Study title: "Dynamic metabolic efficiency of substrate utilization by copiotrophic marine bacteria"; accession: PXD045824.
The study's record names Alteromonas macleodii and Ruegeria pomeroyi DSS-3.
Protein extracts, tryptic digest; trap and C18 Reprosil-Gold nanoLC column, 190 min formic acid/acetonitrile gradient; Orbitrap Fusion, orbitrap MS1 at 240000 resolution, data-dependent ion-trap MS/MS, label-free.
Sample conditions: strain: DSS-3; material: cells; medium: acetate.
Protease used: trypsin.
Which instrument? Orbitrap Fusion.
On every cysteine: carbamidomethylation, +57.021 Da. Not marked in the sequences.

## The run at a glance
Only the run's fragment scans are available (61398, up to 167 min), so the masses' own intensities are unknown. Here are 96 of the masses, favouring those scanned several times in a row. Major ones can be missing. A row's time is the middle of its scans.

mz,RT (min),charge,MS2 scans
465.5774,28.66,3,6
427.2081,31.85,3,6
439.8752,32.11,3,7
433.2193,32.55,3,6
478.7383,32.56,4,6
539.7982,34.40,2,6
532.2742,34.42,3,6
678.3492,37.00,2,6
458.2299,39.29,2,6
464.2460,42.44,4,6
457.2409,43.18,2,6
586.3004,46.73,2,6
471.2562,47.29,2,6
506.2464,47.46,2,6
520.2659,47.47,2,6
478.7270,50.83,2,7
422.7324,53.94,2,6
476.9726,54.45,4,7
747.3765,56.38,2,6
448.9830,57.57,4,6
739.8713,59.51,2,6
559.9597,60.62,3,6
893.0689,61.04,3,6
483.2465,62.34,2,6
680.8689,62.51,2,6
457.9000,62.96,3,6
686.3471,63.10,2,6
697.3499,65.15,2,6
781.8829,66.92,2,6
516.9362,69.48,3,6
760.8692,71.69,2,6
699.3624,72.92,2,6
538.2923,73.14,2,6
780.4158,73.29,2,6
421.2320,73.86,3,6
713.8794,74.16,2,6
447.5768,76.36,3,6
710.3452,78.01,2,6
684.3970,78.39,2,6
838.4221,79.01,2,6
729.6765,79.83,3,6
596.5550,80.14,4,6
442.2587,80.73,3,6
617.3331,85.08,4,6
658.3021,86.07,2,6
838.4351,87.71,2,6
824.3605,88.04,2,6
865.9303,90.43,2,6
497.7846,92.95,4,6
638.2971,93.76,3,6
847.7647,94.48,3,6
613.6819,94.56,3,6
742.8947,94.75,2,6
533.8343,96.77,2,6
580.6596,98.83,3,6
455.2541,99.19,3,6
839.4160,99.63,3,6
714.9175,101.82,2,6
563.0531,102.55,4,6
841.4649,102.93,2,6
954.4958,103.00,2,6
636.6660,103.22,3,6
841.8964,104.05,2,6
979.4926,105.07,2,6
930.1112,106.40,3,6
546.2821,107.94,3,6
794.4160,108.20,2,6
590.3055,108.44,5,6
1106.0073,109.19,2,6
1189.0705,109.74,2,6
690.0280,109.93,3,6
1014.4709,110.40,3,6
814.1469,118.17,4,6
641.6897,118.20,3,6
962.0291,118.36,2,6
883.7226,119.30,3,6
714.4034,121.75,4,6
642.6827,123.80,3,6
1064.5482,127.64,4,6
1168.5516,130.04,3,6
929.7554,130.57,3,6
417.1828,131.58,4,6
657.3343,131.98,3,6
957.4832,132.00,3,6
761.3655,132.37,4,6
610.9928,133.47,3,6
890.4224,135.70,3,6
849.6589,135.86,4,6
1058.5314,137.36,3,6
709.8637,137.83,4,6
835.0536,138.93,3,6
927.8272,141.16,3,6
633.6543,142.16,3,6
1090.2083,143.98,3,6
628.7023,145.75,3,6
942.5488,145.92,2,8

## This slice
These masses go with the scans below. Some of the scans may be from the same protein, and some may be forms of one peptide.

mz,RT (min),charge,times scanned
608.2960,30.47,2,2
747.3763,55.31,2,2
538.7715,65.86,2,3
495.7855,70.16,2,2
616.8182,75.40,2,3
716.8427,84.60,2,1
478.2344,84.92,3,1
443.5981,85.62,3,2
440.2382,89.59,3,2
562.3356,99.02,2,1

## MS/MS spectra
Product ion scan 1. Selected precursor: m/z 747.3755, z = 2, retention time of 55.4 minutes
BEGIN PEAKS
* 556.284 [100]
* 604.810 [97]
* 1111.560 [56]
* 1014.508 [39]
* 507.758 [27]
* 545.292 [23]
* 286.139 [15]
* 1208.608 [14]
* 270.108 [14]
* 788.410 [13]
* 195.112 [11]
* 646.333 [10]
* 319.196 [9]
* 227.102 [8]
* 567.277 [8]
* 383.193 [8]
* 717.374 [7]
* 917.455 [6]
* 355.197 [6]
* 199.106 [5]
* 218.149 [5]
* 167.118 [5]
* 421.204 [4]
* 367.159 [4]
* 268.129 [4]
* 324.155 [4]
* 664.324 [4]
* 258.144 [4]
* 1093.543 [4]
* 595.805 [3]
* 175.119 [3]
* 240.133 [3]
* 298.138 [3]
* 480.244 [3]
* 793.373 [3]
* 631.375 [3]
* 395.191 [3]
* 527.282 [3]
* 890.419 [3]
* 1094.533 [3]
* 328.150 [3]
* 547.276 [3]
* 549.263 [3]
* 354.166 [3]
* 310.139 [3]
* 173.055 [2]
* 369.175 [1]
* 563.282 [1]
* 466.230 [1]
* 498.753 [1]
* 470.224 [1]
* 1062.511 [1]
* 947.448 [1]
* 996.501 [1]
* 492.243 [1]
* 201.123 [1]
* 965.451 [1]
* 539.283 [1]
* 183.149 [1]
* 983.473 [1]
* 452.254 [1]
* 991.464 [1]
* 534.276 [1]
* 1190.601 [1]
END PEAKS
Fragment matches: y2 +AK at 218.149, y3 +T at 319.196, y5 +PE at 545.292, y6 +T at 646.333, y7 +A at 717.374, y8 +A at 788.410, y9 +E at 917.455, y10 +P at 1014.508, y10(2+) at 507.758, y11 +P at 1111.560, y11(2+) at 556.284, y12 +P at 1208.608, y12(2+) at 604.810, b2 +GD at 173.055, b3 +L at 286.139, b4 +P at 383.193, b5 +P at 480.244, y2-NH3 at 201.123, y5-H2O at 527.282, y10-H2O at 996.501, y10-H2O(2+) at 498.753, y11-H2O at 1093.543, y11-NH3 at 1094.533, y11-H2O(2+) at 547.276, y12-H2O at 1190.601, y12-H2O(2+) at 595.805, b3-H2O at 268.129, a3 at 258.144, a4 at 355.197, int(PP-CO) at 167.118, int(PP) at 195.112, int(TP) at 199.106, int(PE) at 227.102, int(PEA) at 298.138, int(TPE-H2O) at 310.139, int(PPE) at 324.155, int(TPE) at 328.150, int(PEAA) at 369.175, int(PPEA) at 395.191, int(PPPE) at 421.204, int(PPEAA) at 466.230, int(PEAAT) at 470.224, int(PPPEA) at 492.243, int(PPPEAA) at 563.282, int(PPEAAT) at 567.277
Proposed peptides:
  GDLPPPEAATPETAK	secure

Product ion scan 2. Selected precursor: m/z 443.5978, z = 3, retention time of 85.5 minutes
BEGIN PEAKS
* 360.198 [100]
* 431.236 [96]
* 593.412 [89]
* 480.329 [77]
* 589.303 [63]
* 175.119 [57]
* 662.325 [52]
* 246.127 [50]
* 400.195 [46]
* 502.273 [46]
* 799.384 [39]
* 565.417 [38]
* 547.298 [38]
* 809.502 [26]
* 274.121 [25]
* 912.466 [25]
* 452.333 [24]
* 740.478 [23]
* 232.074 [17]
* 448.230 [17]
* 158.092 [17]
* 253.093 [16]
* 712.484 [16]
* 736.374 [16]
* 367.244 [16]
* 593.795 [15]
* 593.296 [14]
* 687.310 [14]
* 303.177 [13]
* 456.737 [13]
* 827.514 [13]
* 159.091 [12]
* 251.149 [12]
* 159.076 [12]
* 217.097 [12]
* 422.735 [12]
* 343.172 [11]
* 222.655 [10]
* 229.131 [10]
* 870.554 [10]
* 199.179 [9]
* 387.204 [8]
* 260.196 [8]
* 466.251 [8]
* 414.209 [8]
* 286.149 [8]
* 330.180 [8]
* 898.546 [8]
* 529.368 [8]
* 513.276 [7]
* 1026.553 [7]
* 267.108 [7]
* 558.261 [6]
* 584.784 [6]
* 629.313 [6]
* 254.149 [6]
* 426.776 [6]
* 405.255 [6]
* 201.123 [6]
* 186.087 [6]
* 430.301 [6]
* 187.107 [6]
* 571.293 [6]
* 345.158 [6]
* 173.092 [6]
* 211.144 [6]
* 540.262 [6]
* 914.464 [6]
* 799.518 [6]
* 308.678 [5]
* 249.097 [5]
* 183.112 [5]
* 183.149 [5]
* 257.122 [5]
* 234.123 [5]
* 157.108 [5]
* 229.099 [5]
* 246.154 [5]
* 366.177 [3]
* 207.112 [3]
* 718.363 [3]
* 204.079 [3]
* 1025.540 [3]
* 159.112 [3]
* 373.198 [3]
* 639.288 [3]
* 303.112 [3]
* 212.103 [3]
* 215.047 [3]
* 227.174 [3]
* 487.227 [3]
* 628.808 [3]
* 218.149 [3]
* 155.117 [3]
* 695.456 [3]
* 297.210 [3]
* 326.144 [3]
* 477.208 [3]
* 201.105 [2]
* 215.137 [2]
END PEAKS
Fragment matches: y1 +R at 175.119, y2 +A at 246.154, y3 +G at 303.177, y4 +G at 360.198, y5 +A at 431.236, y6 +A at 502.273, y7 +S at 589.303, y8 +F at 736.374, b3 +RPL at 367.244, b4 +I at 480.329, b5 +L at 593.412, b5(2+) at 297.210, b6 +F at 740.478, b7 +S at 827.514, b8 +A at 898.546, y1-H2O at 157.108, y1-NH3 at 158.092, y2-NH3 at 229.131, y3-NH3 at 286.149, y4-NH3 at 343.172, y5-NH3 at 414.209, y7-H2O at 571.293, y8-H2O at 718.363, b7-H2O at 809.502, b7-H2O(2+) at 405.255, a4 at 452.333, a5 at 565.417, a6 at 712.484, a7 at 799.518, a8 at 870.554, int(SA) at 159.076, int(PL-CO) at 183.149, int(AGG) at 186.087, int(LI-CO) at 199.179, int(PL) at 211.144, int(LI) at 227.174, int(AAGG) at 257.122
Proposed peptides:
  RPLILFSAAGGAR	secure
Another precursor seems to contribute: AACLLHDVSWR, charge 3, m/z 443.22; its peaks: b3 at 303.112, y3 at 448.230, y4 at 547.298, y5 at 662.325, y6 at 799.384, y7 at 912.466

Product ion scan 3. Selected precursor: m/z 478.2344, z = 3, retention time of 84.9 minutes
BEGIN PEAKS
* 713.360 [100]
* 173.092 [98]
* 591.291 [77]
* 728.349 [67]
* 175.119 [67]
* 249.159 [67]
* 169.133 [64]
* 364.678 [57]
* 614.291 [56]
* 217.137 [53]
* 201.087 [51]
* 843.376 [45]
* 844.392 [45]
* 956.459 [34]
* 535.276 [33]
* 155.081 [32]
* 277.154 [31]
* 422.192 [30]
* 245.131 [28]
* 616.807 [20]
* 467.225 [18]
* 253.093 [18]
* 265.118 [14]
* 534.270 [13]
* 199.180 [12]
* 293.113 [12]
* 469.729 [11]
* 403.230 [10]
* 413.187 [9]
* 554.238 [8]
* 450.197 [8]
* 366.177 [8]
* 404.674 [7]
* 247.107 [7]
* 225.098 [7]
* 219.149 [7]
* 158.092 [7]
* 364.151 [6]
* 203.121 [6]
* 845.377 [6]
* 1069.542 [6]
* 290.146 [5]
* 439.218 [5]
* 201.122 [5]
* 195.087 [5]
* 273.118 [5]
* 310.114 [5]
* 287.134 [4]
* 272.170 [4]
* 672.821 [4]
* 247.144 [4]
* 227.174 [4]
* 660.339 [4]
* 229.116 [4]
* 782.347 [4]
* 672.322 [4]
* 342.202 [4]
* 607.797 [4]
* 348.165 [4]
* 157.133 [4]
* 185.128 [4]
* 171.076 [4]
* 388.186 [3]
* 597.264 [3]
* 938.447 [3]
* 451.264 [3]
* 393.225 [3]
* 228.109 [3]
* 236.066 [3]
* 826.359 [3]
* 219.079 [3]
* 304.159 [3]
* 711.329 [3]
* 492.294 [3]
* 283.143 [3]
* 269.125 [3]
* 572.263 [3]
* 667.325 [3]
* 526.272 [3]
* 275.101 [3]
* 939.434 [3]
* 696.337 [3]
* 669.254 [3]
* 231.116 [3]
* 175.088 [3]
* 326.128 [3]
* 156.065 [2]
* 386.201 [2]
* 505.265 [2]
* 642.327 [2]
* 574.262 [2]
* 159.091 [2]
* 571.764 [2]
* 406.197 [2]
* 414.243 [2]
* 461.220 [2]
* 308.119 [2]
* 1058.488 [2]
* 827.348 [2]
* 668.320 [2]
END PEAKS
Fragment matches: y1 +R at 175.119, y2 +D at 290.146, y3 +L at 403.230, y4 +M at 534.270, y5 +G at 591.291, y6 +H at 728.349, y6(2+) at 364.678, y7 +D at 843.376, y7(2+) at 422.192, y8 +L at 956.459, y9 +L at 1069.542, y9(2+) at 535.276, y10(2+) +Y at 616.807, b2 +AE at 201.087, b3 +Y at 364.151, y1-NH3 at 158.092, y2-NH3 at 273.118, y3-NH3 at 386.201, y5-NH3 at 574.262, y6-NH3 at 711.329, y7-H2O(2+) at 413.187, y8-H2O at 938.447, y8-NH3 at 939.434, y8-H2O(2+) at 469.729, y9-H2O(2+) at 526.272, y10-H2O(2+) at 607.797, y11-H2O(2+) at 672.322, y11-NH3(2+) at 672.821, a2 at 173.092, int(HG) at 195.087, int(LL-CO) at 199.180, int(LD-CO) at 201.122, int(ML-CO) at 217.137, int(DH-CO) at 225.098, int(LL) at 227.174, int(LD) at 229.116, int(ML) at 245.131, int(YL-CO) at 249.159, int(DH) at 253.093, int(EY-CO) at 265.118, int(EY-H2O) at 275.101, int(YL) at 277.154, int(EY) at 293.113, int(DHG) at 310.114, int(HGM) at 326.128, int(LLD) at 342.202, int(LDH) at 366.177, int(EYL-H2O) at 388.186, int(EYL) at 406.197, int(YLLD) at 505.265
Proposed peptides:
  AEYLLDHGMLDR	secure

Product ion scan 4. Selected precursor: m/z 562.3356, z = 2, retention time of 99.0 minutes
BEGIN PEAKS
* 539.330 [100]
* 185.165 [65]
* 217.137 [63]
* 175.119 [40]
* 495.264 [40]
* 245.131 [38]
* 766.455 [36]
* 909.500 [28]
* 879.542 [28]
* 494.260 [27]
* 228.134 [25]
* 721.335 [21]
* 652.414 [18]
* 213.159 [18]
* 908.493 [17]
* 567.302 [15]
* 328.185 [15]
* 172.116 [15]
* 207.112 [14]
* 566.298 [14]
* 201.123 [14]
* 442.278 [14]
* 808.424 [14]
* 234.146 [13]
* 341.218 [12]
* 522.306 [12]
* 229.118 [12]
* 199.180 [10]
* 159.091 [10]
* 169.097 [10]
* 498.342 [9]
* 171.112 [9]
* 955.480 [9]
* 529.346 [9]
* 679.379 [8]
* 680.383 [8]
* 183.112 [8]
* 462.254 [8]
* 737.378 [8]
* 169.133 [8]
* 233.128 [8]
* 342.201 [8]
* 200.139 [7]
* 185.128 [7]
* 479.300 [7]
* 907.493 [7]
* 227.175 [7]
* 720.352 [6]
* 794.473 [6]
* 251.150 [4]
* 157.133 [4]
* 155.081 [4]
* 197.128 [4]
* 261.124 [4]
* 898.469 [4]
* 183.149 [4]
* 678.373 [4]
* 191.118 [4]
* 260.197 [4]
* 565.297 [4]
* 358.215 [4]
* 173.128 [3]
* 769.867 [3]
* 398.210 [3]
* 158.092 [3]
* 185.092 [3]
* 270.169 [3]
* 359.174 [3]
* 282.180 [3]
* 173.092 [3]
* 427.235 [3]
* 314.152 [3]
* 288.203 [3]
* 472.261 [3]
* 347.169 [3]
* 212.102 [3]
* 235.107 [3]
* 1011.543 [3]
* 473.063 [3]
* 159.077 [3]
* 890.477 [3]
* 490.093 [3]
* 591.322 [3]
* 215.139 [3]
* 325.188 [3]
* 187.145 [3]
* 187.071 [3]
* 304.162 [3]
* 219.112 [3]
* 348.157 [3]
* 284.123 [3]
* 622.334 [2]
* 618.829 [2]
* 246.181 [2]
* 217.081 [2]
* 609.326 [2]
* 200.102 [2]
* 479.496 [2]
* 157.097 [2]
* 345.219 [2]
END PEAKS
Fragment matches: y1 +R at 175.119, y4 +PAV at 442.278, y5 +P at 539.330, y5(2+) at 270.169, y6 +L at 652.414, y7 +N at 766.455, y8 +L at 879.542, b2 +ML at 245.131, b3 +L at 358.215, b4 +N at 472.261, y1-NH3 at 158.092, y5-NH3 at 522.306, a2 at 217.137, int(NLP) at 325.188, int(LLN) at 341.218
Proposed peptides:
  MLLNLPPAVR	secure

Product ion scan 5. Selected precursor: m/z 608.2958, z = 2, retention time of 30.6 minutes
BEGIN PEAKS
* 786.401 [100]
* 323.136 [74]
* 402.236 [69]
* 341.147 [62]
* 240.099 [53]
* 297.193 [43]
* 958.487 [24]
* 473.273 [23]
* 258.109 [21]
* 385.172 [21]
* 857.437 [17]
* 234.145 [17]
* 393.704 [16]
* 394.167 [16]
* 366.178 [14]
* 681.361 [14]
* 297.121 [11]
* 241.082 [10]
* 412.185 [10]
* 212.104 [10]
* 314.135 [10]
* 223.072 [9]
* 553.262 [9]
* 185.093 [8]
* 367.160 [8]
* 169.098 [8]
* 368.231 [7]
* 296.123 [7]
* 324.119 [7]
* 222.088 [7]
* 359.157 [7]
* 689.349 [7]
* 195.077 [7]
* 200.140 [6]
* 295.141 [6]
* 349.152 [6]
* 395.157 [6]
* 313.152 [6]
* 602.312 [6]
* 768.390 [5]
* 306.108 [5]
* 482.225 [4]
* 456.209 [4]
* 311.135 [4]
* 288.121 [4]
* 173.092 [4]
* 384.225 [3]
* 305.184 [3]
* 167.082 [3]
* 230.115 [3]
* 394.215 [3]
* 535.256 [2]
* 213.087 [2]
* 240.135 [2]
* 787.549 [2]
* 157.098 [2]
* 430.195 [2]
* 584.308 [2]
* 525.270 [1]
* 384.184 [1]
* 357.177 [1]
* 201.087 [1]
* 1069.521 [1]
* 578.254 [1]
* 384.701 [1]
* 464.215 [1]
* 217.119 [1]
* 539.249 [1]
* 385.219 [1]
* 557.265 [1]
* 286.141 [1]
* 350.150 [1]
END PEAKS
Fragment matches: y2 +KS at 234.145, y3 +A at 305.184, y4 +P at 402.236, y5 +A at 473.273, y6 +E at 602.312, y7 +S at 689.349, y8 +P at 786.401, y8(2+) at 393.704, y9 +A at 857.437, y10 +T at 958.487, b2 +EQ at 258.109, b3 +T at 359.157, b4 +A at 430.195, y2-NH3 at 217.119, y4-H2O at 384.225, y6-H2O at 584.308, y8-H2O at 768.390, y8-H2O(2+) at 384.701, y11-NH3 at 1069.521, b2-H2O at 240.099, b2-NH3 at 241.082, b3-H2O at 341.147, b4-H2O at 412.185, a2 at 230.115, int(PS-CO) at 157.098, int(PS-H2O) at 167.082, int(AP) at 169.098, int(TA) at 173.092, int(PS) at 185.093, int(AK) at 200.140, int(EA) at 201.087, int(APA) at 240.135, int(SEA) at 288.121, int(PSE-H2O) at 296.123, int(PAK) at 297.193, int(PSE) at 314.135, int(TAPS) at 357.177, int(APAK) at 368.231, int(APSE) at 385.172, int(PSEAP) at 482.225, int(PSEAPA) at 553.262
Proposed peptides:
  EQTAPSEAPAKS	secure

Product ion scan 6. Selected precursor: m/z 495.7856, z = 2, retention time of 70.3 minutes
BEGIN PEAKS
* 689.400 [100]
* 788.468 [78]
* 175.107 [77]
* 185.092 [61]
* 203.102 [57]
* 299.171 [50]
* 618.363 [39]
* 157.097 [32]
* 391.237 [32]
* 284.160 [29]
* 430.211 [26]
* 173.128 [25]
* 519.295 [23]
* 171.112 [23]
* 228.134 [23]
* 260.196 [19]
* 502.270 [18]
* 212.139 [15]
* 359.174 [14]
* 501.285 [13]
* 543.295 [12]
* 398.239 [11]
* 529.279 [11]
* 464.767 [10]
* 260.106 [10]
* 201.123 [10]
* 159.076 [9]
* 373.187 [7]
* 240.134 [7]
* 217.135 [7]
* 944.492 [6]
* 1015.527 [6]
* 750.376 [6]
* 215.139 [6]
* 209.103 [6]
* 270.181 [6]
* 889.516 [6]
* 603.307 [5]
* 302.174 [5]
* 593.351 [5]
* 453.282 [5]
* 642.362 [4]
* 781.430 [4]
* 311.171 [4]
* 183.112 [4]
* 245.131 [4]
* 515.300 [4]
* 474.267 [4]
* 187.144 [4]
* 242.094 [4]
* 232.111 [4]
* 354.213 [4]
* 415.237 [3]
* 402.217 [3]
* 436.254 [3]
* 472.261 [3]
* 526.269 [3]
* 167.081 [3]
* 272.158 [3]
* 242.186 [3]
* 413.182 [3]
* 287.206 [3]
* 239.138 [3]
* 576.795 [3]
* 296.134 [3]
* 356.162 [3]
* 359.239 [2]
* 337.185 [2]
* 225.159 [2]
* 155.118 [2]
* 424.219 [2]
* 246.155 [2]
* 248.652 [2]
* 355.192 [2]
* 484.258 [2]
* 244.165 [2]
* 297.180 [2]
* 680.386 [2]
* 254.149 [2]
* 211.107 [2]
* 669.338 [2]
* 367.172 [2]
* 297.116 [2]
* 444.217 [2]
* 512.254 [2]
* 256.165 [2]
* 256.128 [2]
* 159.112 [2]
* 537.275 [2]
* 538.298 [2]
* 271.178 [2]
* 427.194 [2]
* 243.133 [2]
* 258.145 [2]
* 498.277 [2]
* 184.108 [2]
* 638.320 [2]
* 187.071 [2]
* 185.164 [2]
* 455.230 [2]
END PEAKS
Fragment matches: y2 +LK at 260.196, y3 +M at 391.237, y4 +Q at 519.295, y5 +V at 618.363, y6 +A at 689.400, y7 +V at 788.468, y8 +T at 889.516, b2 +TT at 203.102, b3 +V at 302.174, y2-H2O at 242.186, y4-H2O at 501.285, y4-NH3 at 502.270, y8-H2O(2+) at 436.254, b2-H2O at 185.092, b3-H2O at 284.160, a2 at 175.107, int(VA) at 171.112, int(TV-CO) at 173.128, int(TV-H2O) at 183.112, int(TV) at 201.123, int(ML-CO) at 217.135, int(VQ) at 228.134, int(QM-CO) at 232.111, int(ML) at 245.131, int(TVA-H2O) at 254.149, int(QM) at 260.106, int(VAV) at 270.181, int(TVA) at 272.158, int(AVQ) at 299.171, int(VQM) at 359.174, int(QML) at 373.187, int(VAVQ) at 398.239, int(AVQM) at 430.211, int(VQML) at 472.261
Proposed peptides:
  TTVAVQMLK	secure
Another precursor seems to contribute: AGIEGAGLSAHAYTSPHLAR, charge 4, m/z 495.51; its peaks: y2 at 246.155, y3 at 359.239, y5 at 593.351, y6 at 680.386, y7 at 781.430, y8 at 944.492, y9 at 1015.527

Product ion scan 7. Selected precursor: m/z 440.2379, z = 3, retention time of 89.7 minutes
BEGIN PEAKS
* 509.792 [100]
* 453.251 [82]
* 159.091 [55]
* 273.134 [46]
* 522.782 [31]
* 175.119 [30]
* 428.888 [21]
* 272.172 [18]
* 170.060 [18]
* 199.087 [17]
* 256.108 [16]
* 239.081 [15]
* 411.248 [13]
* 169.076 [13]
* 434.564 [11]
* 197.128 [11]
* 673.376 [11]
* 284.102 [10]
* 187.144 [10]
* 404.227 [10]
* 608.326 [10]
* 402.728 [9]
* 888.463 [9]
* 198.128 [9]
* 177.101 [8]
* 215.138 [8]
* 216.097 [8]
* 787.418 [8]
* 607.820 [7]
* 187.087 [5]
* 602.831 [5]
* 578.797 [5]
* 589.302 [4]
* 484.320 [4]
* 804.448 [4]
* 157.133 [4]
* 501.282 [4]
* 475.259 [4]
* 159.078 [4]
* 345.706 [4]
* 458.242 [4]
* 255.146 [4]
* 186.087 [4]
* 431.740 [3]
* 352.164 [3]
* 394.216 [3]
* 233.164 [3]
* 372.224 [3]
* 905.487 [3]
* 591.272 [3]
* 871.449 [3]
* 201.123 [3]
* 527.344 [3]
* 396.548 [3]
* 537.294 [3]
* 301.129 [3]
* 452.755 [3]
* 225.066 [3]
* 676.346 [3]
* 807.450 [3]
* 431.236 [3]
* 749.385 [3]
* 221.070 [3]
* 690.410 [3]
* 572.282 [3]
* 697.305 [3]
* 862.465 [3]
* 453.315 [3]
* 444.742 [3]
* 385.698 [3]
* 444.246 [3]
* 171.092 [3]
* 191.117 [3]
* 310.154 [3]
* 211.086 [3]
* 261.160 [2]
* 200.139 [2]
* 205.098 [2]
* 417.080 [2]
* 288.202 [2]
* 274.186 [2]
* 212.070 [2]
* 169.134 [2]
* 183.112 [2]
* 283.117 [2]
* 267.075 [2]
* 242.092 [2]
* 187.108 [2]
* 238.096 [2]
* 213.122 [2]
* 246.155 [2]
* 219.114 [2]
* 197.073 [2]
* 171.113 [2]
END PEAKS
Fragment matches: y1 +R at 175.119, y2 +P at 272.172, y4 +VR at 527.344, y5 +Y at 690.410, y5(2+) at 345.706, y6 +N at 804.448, y6(2+) at 402.728, y7 +T at 905.487, y7(2+) at 453.251, y8(2+) +I at 509.792, y9(2+) +W at 602.831, b2 +NW at 301.129, y2-NH3 at 255.146, y3-NH3 at 411.248, y5-NH3 at 673.376, y6-NH3 at 787.418, y6-NH3(2+) at 394.216, y7-NH3 at 888.463, y7-H2O(2+) at 444.246, y7-NH3(2+) at 444.742, y8-NH3(2+) at 501.282, b2-H2O at 283.117, b2-NH3 at 284.102, a2 at 273.134, parent-NH3(3+) at 434.564, int(IT-CO) at 187.144, int(IT-H2O) at 197.128, int(IT) at 215.138, int(TN) at 216.097, imm. W at 159.091
Proposed peptides:
  NWITNYVRPR	secure

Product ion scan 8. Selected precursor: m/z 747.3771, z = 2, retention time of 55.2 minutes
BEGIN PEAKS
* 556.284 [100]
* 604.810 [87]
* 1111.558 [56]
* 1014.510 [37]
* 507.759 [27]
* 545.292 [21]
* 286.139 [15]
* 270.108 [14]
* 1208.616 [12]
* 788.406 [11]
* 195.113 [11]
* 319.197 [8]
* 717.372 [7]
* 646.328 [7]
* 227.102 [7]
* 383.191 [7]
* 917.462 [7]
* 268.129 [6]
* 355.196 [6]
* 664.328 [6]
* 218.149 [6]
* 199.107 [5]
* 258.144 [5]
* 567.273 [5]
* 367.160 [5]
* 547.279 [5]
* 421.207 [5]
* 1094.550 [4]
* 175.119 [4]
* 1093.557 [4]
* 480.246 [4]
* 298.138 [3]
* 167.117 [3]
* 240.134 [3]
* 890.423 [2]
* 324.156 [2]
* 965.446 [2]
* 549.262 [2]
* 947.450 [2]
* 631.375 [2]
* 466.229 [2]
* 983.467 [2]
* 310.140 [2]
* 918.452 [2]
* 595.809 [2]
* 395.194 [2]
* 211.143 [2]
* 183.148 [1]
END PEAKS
Same precursor as scan 1 and at about the same time. Recurring here: that scan's y8, y9, y10, y10(2+), y11, y11(2+), y12 and y12(2+).
Fragment matches: y2 +AK at 218.149, y3 +T at 319.197, y5 +PE at 545.292, y7 +AT at 717.372, y8 +A at 788.406, y9 +E at 917.462, y10 +P at 1014.510, y10(2+) at 507.759, y11 +P at 1111.558, y11(2+) at 556.284, y12 +P at 1208.616, y12(2+) at 604.810, b3 +GDL at 286.139, b4 +P at 383.191, b5 +P at 480.246, y11-H2O at 1093.557, y11-H2O(2+) at 547.279, y12-H2O(2+) at 595.809, b3-H2O at 268.129, a3 at 258.144, a4 at 355.196, int(PP-CO) at 167.117, int(LP-CO) at 183.148, int(PP) at 195.113, int(TP) at 199.107, int(LP) at 211.143, int(PE) at 227.102, int(PEA) at 298.138, int(PPE) at 324.156, int(PPEA) at 395.194, int(PPPE) at 421.207, int(PPEAA) at 466.229, int(PPEAAT) at 567.273
Proposed peptides:
  GDLPPPEAATPETAK	secure

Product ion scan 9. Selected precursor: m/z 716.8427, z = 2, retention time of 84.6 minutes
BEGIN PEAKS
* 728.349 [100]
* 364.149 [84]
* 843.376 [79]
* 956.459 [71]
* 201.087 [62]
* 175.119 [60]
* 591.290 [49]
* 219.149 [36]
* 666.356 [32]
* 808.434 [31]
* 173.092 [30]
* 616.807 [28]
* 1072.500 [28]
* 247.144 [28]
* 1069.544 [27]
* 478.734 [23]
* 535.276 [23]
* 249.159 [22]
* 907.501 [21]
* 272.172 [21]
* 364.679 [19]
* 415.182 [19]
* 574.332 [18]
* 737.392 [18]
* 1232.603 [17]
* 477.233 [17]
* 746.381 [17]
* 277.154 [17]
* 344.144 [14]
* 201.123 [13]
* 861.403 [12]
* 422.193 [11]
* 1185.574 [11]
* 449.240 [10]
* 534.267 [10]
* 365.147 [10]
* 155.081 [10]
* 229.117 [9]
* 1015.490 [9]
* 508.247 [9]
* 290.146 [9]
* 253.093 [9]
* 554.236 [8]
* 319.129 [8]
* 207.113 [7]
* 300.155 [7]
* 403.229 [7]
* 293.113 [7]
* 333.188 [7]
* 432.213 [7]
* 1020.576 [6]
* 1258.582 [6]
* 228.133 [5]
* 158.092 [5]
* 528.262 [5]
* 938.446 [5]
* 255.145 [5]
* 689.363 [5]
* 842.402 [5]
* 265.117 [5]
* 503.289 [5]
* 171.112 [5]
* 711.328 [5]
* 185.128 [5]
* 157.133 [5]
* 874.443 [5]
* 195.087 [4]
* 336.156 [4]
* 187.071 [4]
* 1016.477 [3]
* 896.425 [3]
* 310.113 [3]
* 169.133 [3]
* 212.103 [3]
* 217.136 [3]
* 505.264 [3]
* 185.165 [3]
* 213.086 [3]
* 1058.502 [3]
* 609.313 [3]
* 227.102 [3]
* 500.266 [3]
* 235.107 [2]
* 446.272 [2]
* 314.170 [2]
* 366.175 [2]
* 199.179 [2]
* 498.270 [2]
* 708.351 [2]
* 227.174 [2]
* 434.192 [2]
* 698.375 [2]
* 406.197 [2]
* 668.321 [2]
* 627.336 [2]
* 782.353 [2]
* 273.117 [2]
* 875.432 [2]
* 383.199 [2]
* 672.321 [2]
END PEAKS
The same neutral mass as scan 3, at another charge and at about the same time. Recurring here: that scan's y6, y6(2+), y7, y7(2+), y8, y9, y9(2+) and y10(2+).
Fragment matches: y1 +R at 175.119, y2 +D at 290.146, y3 +L at 403.229, y4 +M at 534.267, y5 +G at 591.290, y6 +H at 728.349, y6(2+) at 364.679, y7 +D at 843.376, y7(2+) at 422.193, y8 +L at 956.459, y8(2+) at 478.734, y9 +L at 1069.544, y9(2+) at 535.276, y10 +Y at 1232.603, y10(2+) at 616.807, b2 +AE at 201.087, b3 +Y at 364.149, b4 +L at 477.233, b7 +LDH at 842.402, b11 at 1258.582, y1-NH3 at 158.092, y2-NH3 at 273.117, y6-NH3 at 711.328, y8-H2O at 938.446, y11-H2O(2+) at 672.321, a2 at 173.092, a3 at 336.156, a4 at 449.240, int(HG) at 195.087, int(LL-CO) at 199.179, int(LD-CO) at 201.123, int(LL) at 227.174, int(LD) at 229.117, int(YL-CO) at 249.159, int(DH) at 253.093, int(EY-CO) at 265.117, int(YL) at 277.154, int(EY) at 293.113, int(DHG) at 310.113, int(LDH) at 366.175, int(EYL) at 406.197, int(YLLD) at 505.264
Proposed peptides:
  AEYLLDHGMLDR	probable
Another precursor seems to contribute: FVIGGPDGDAGLTGR, charge 2, m/z 716.36; its peaks: b2 at 247.144, y3 at 333.188, y4 at 446.272, y5 at 503.289, y6 at 574.332, y8 at 746.381, y9 at 861.403, y12 at 1072.500

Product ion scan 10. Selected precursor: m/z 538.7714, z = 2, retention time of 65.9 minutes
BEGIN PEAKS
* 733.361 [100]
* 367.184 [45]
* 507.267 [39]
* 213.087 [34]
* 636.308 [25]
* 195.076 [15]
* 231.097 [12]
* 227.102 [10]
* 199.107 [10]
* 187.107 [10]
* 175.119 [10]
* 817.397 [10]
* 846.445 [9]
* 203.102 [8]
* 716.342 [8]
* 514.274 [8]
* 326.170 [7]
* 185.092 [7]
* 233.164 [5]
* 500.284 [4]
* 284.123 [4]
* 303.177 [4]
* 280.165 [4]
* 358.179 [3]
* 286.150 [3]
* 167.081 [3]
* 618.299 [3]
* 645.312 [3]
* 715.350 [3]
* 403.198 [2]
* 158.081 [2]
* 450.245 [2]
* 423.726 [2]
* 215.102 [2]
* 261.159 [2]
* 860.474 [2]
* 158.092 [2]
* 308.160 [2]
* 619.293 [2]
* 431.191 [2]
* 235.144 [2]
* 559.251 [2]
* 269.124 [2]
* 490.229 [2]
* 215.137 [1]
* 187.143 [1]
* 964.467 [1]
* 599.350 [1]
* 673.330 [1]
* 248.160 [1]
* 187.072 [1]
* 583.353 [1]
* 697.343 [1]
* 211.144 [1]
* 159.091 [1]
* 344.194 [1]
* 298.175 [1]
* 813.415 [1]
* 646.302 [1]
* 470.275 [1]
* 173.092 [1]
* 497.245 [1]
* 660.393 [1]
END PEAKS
Fragment matches: y1 +R at 175.119, y2 +Q at 303.177, y3 +F at 450.245, y4 +G at 507.267, y5 +E at 636.308, y6 +P at 733.361, y6(2+) at 367.184, y7 +L at 846.445, y7(2+) at 423.726, b2 +ET at 231.097, y1-NH3 at 158.092, y2-NH3 at 286.150, y5-H2O at 618.299, y6-H2O at 715.350, y6-H2O(2+) at 358.179, b2-H2O at 213.087, b3-H2O at 326.170, a2 at 203.102, int(EG) at 187.072, int(TL-CO) at 187.143, int(PE-CO) at 199.107, int(LP) at 211.144, int(TL) at 215.137, int(PE) at 227.102, int(PEG) at 284.123, int(PEGF) at 431.191, int(PEGFQ) at 559.251
Proposed peptides:
  ETLPEGFQR	secure

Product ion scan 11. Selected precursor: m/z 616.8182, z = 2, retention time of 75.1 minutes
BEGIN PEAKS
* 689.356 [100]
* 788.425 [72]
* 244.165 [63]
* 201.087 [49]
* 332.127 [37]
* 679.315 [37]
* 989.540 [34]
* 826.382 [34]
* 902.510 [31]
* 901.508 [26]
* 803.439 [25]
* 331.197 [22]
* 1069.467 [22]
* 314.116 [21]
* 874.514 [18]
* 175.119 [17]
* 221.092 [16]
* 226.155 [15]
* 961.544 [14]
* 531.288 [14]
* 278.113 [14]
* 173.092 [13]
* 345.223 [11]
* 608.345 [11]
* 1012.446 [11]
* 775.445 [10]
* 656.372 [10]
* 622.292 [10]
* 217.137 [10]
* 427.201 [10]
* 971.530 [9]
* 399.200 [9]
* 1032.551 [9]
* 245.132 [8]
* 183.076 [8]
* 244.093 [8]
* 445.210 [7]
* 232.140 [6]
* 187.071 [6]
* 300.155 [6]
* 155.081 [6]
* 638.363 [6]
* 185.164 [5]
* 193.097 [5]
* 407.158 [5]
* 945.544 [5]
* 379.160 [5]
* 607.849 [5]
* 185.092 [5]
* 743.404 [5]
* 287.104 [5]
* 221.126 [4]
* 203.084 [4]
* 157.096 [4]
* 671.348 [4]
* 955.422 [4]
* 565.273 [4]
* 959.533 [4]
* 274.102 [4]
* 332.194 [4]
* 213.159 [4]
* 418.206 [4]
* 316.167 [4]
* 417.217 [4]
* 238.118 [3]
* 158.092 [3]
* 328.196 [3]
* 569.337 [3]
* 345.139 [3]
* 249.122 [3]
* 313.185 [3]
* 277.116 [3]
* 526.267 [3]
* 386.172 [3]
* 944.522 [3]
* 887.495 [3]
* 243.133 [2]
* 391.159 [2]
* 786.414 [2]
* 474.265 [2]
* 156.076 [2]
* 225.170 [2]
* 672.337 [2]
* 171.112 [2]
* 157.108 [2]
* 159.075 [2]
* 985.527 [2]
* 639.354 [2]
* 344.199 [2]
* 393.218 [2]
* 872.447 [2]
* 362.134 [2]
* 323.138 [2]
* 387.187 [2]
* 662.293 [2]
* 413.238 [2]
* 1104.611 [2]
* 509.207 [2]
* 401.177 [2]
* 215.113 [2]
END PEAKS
Fragment matches: y1 +R at 175.119, y2 +G at 232.140, y3 +I at 345.223, y4 +E at 474.265, y5 +G at 531.288, y7 +AS at 689.356, y8 +V at 788.425, y9 +L at 901.508, y10 +M at 1032.551, b2 +EA at 201.087, b3 +M at 332.127, b4 +L at 445.210, y1-H2O at 157.108, y1-NH3 at 158.092, y2-NH3 at 215.113, y3-NH3 at 328.196, y7-H2O at 671.348, b2-H2O at 183.076, b3-H2O at 314.116, b4-H2O at 427.201, b5-H2O at 526.267, a2 at 173.092, a4 at 417.217, int(AS) at 159.075, int(VA) at 171.112, int(LV-CO) at 185.164, int(GE) at 187.071, int(AM) at 203.084, int(LV) at 213.159, int(ML-CO) at 217.137, int(EI) at 243.133, int(ML) at 245.132, int(SGE) at 274.102, int(GEI) at 300.155, int(AML) at 316.167, int(MLV) at 344.199, int(ASGE) at 345.139, int(SGEI) at 387.187
Proposed peptides:
  EAMLVASGEIGR	secure
Another precursor seems to contribute: YGGEFGGFNER, charge 2, m/z 616.77; its peaks: b2 at 221.092, b3 at 278.113, b4 at 407.158, y3 at 418.206, y4 at 565.273, y5 at 622.292, y6 at 679.315, y7 at 826.382, y8 at 955.422, y9 at 1012.446, y10 at 1069.467

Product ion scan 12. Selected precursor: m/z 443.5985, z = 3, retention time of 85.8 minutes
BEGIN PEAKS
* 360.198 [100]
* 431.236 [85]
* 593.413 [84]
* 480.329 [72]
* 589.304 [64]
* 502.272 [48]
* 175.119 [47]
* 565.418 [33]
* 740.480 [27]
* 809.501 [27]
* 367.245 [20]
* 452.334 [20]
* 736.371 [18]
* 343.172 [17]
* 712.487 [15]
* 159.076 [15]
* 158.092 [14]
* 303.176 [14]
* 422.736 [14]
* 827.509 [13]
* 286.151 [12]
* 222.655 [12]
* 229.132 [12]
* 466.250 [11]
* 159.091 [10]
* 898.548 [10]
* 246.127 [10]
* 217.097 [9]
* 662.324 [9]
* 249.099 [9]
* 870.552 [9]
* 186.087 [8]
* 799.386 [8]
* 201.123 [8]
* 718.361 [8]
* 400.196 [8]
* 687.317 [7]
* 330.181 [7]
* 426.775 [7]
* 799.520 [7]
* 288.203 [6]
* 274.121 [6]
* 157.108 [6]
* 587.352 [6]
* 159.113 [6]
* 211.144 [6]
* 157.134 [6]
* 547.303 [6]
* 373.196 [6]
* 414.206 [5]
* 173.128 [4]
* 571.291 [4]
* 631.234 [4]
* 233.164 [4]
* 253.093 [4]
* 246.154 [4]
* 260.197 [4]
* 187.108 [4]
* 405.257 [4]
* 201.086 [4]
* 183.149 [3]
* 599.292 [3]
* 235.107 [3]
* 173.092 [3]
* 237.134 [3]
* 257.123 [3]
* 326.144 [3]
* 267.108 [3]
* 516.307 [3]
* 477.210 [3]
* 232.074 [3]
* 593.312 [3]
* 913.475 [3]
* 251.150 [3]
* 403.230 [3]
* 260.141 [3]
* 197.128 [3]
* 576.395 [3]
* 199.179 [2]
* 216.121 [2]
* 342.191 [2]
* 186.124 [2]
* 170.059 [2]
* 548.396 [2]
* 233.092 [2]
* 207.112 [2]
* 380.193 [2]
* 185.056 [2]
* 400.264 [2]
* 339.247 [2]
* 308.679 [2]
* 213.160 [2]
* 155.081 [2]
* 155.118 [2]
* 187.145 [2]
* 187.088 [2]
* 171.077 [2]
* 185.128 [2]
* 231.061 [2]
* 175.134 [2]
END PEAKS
Same precursor as scan 2 and at about the same time. Recurring here: scan 2's y1, y2, y3, y4, y5, y6, y7 and y8.
Fragment matches: y1 +R at 175.119, y2 +A at 246.154, y3 +G at 303.176, y4 +G at 360.198, y5 +A at 431.236, y5(2+) at 216.121, y6 +A at 502.272, y7 +S at 589.304, y8 +F at 736.371, b3 +RPL at 367.245, b4 +I at 480.329, b5 +L at 593.413, b6 +F at 740.480, b7 +S at 827.509, b8 +A at 898.548, y1-H2O at 157.108, y1-NH3 at 158.092, y2-NH3 at 229.132, y3-NH3 at 286.151, y4-H2O at 342.191, y4-NH3 at 343.172, y5-NH3 at 414.206, y7-H2O at 571.291, y8-H2O at 718.361, b2-NH3 at 237.134, b5-H2O(2+) at 288.203, b7-H2O at 809.501, b7-H2O(2+) at 405.257, a3 at 339.247, a4 at 452.334, a5 at 565.418, a6 at 712.487, a7 at 799.520, a8 at 870.552, int(SA) at 159.076, int(PL-CO) at 183.149, int(AGG) at 186.087, int(FS-CO) at 207.112, int(PL) at 211.144, int(FS-H2O) at 217.097, int(FS) at 235.107, int(AAGG) at 257.123
Proposed peptides:
  RPLILFSAAGGAR	secure

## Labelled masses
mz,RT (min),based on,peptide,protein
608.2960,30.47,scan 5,EQTAPSEAPAKS,accD
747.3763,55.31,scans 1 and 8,GDLPPPEAATPETAK,accD
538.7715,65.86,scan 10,ETLPEGFQR,accD
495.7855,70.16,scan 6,TTVAVQMLK,accD
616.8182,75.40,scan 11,EAMLVASGEIGR,accD
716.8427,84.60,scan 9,AEYLLDHGMLDR,accD
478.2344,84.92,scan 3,AEYLLDHGMLDR,accD
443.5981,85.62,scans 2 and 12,RPLILFSAAGGAR,accD
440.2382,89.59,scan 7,NWITNYVRPR,accD
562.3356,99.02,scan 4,MLLNLPPAVR,accD

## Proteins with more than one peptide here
- Scans 1, 2, 3, 4, 5, 6, 7, 8, 9, 10, 11 and 12: 9 peptides of Acetyl-coenzyme A carboxylase carboxyl transferase subunit beta (accD, Q5LLV4). These scans cover residues 2-11, 108-119, 156-168, 182-190, 241-261 and 278-314 of its 314 residues.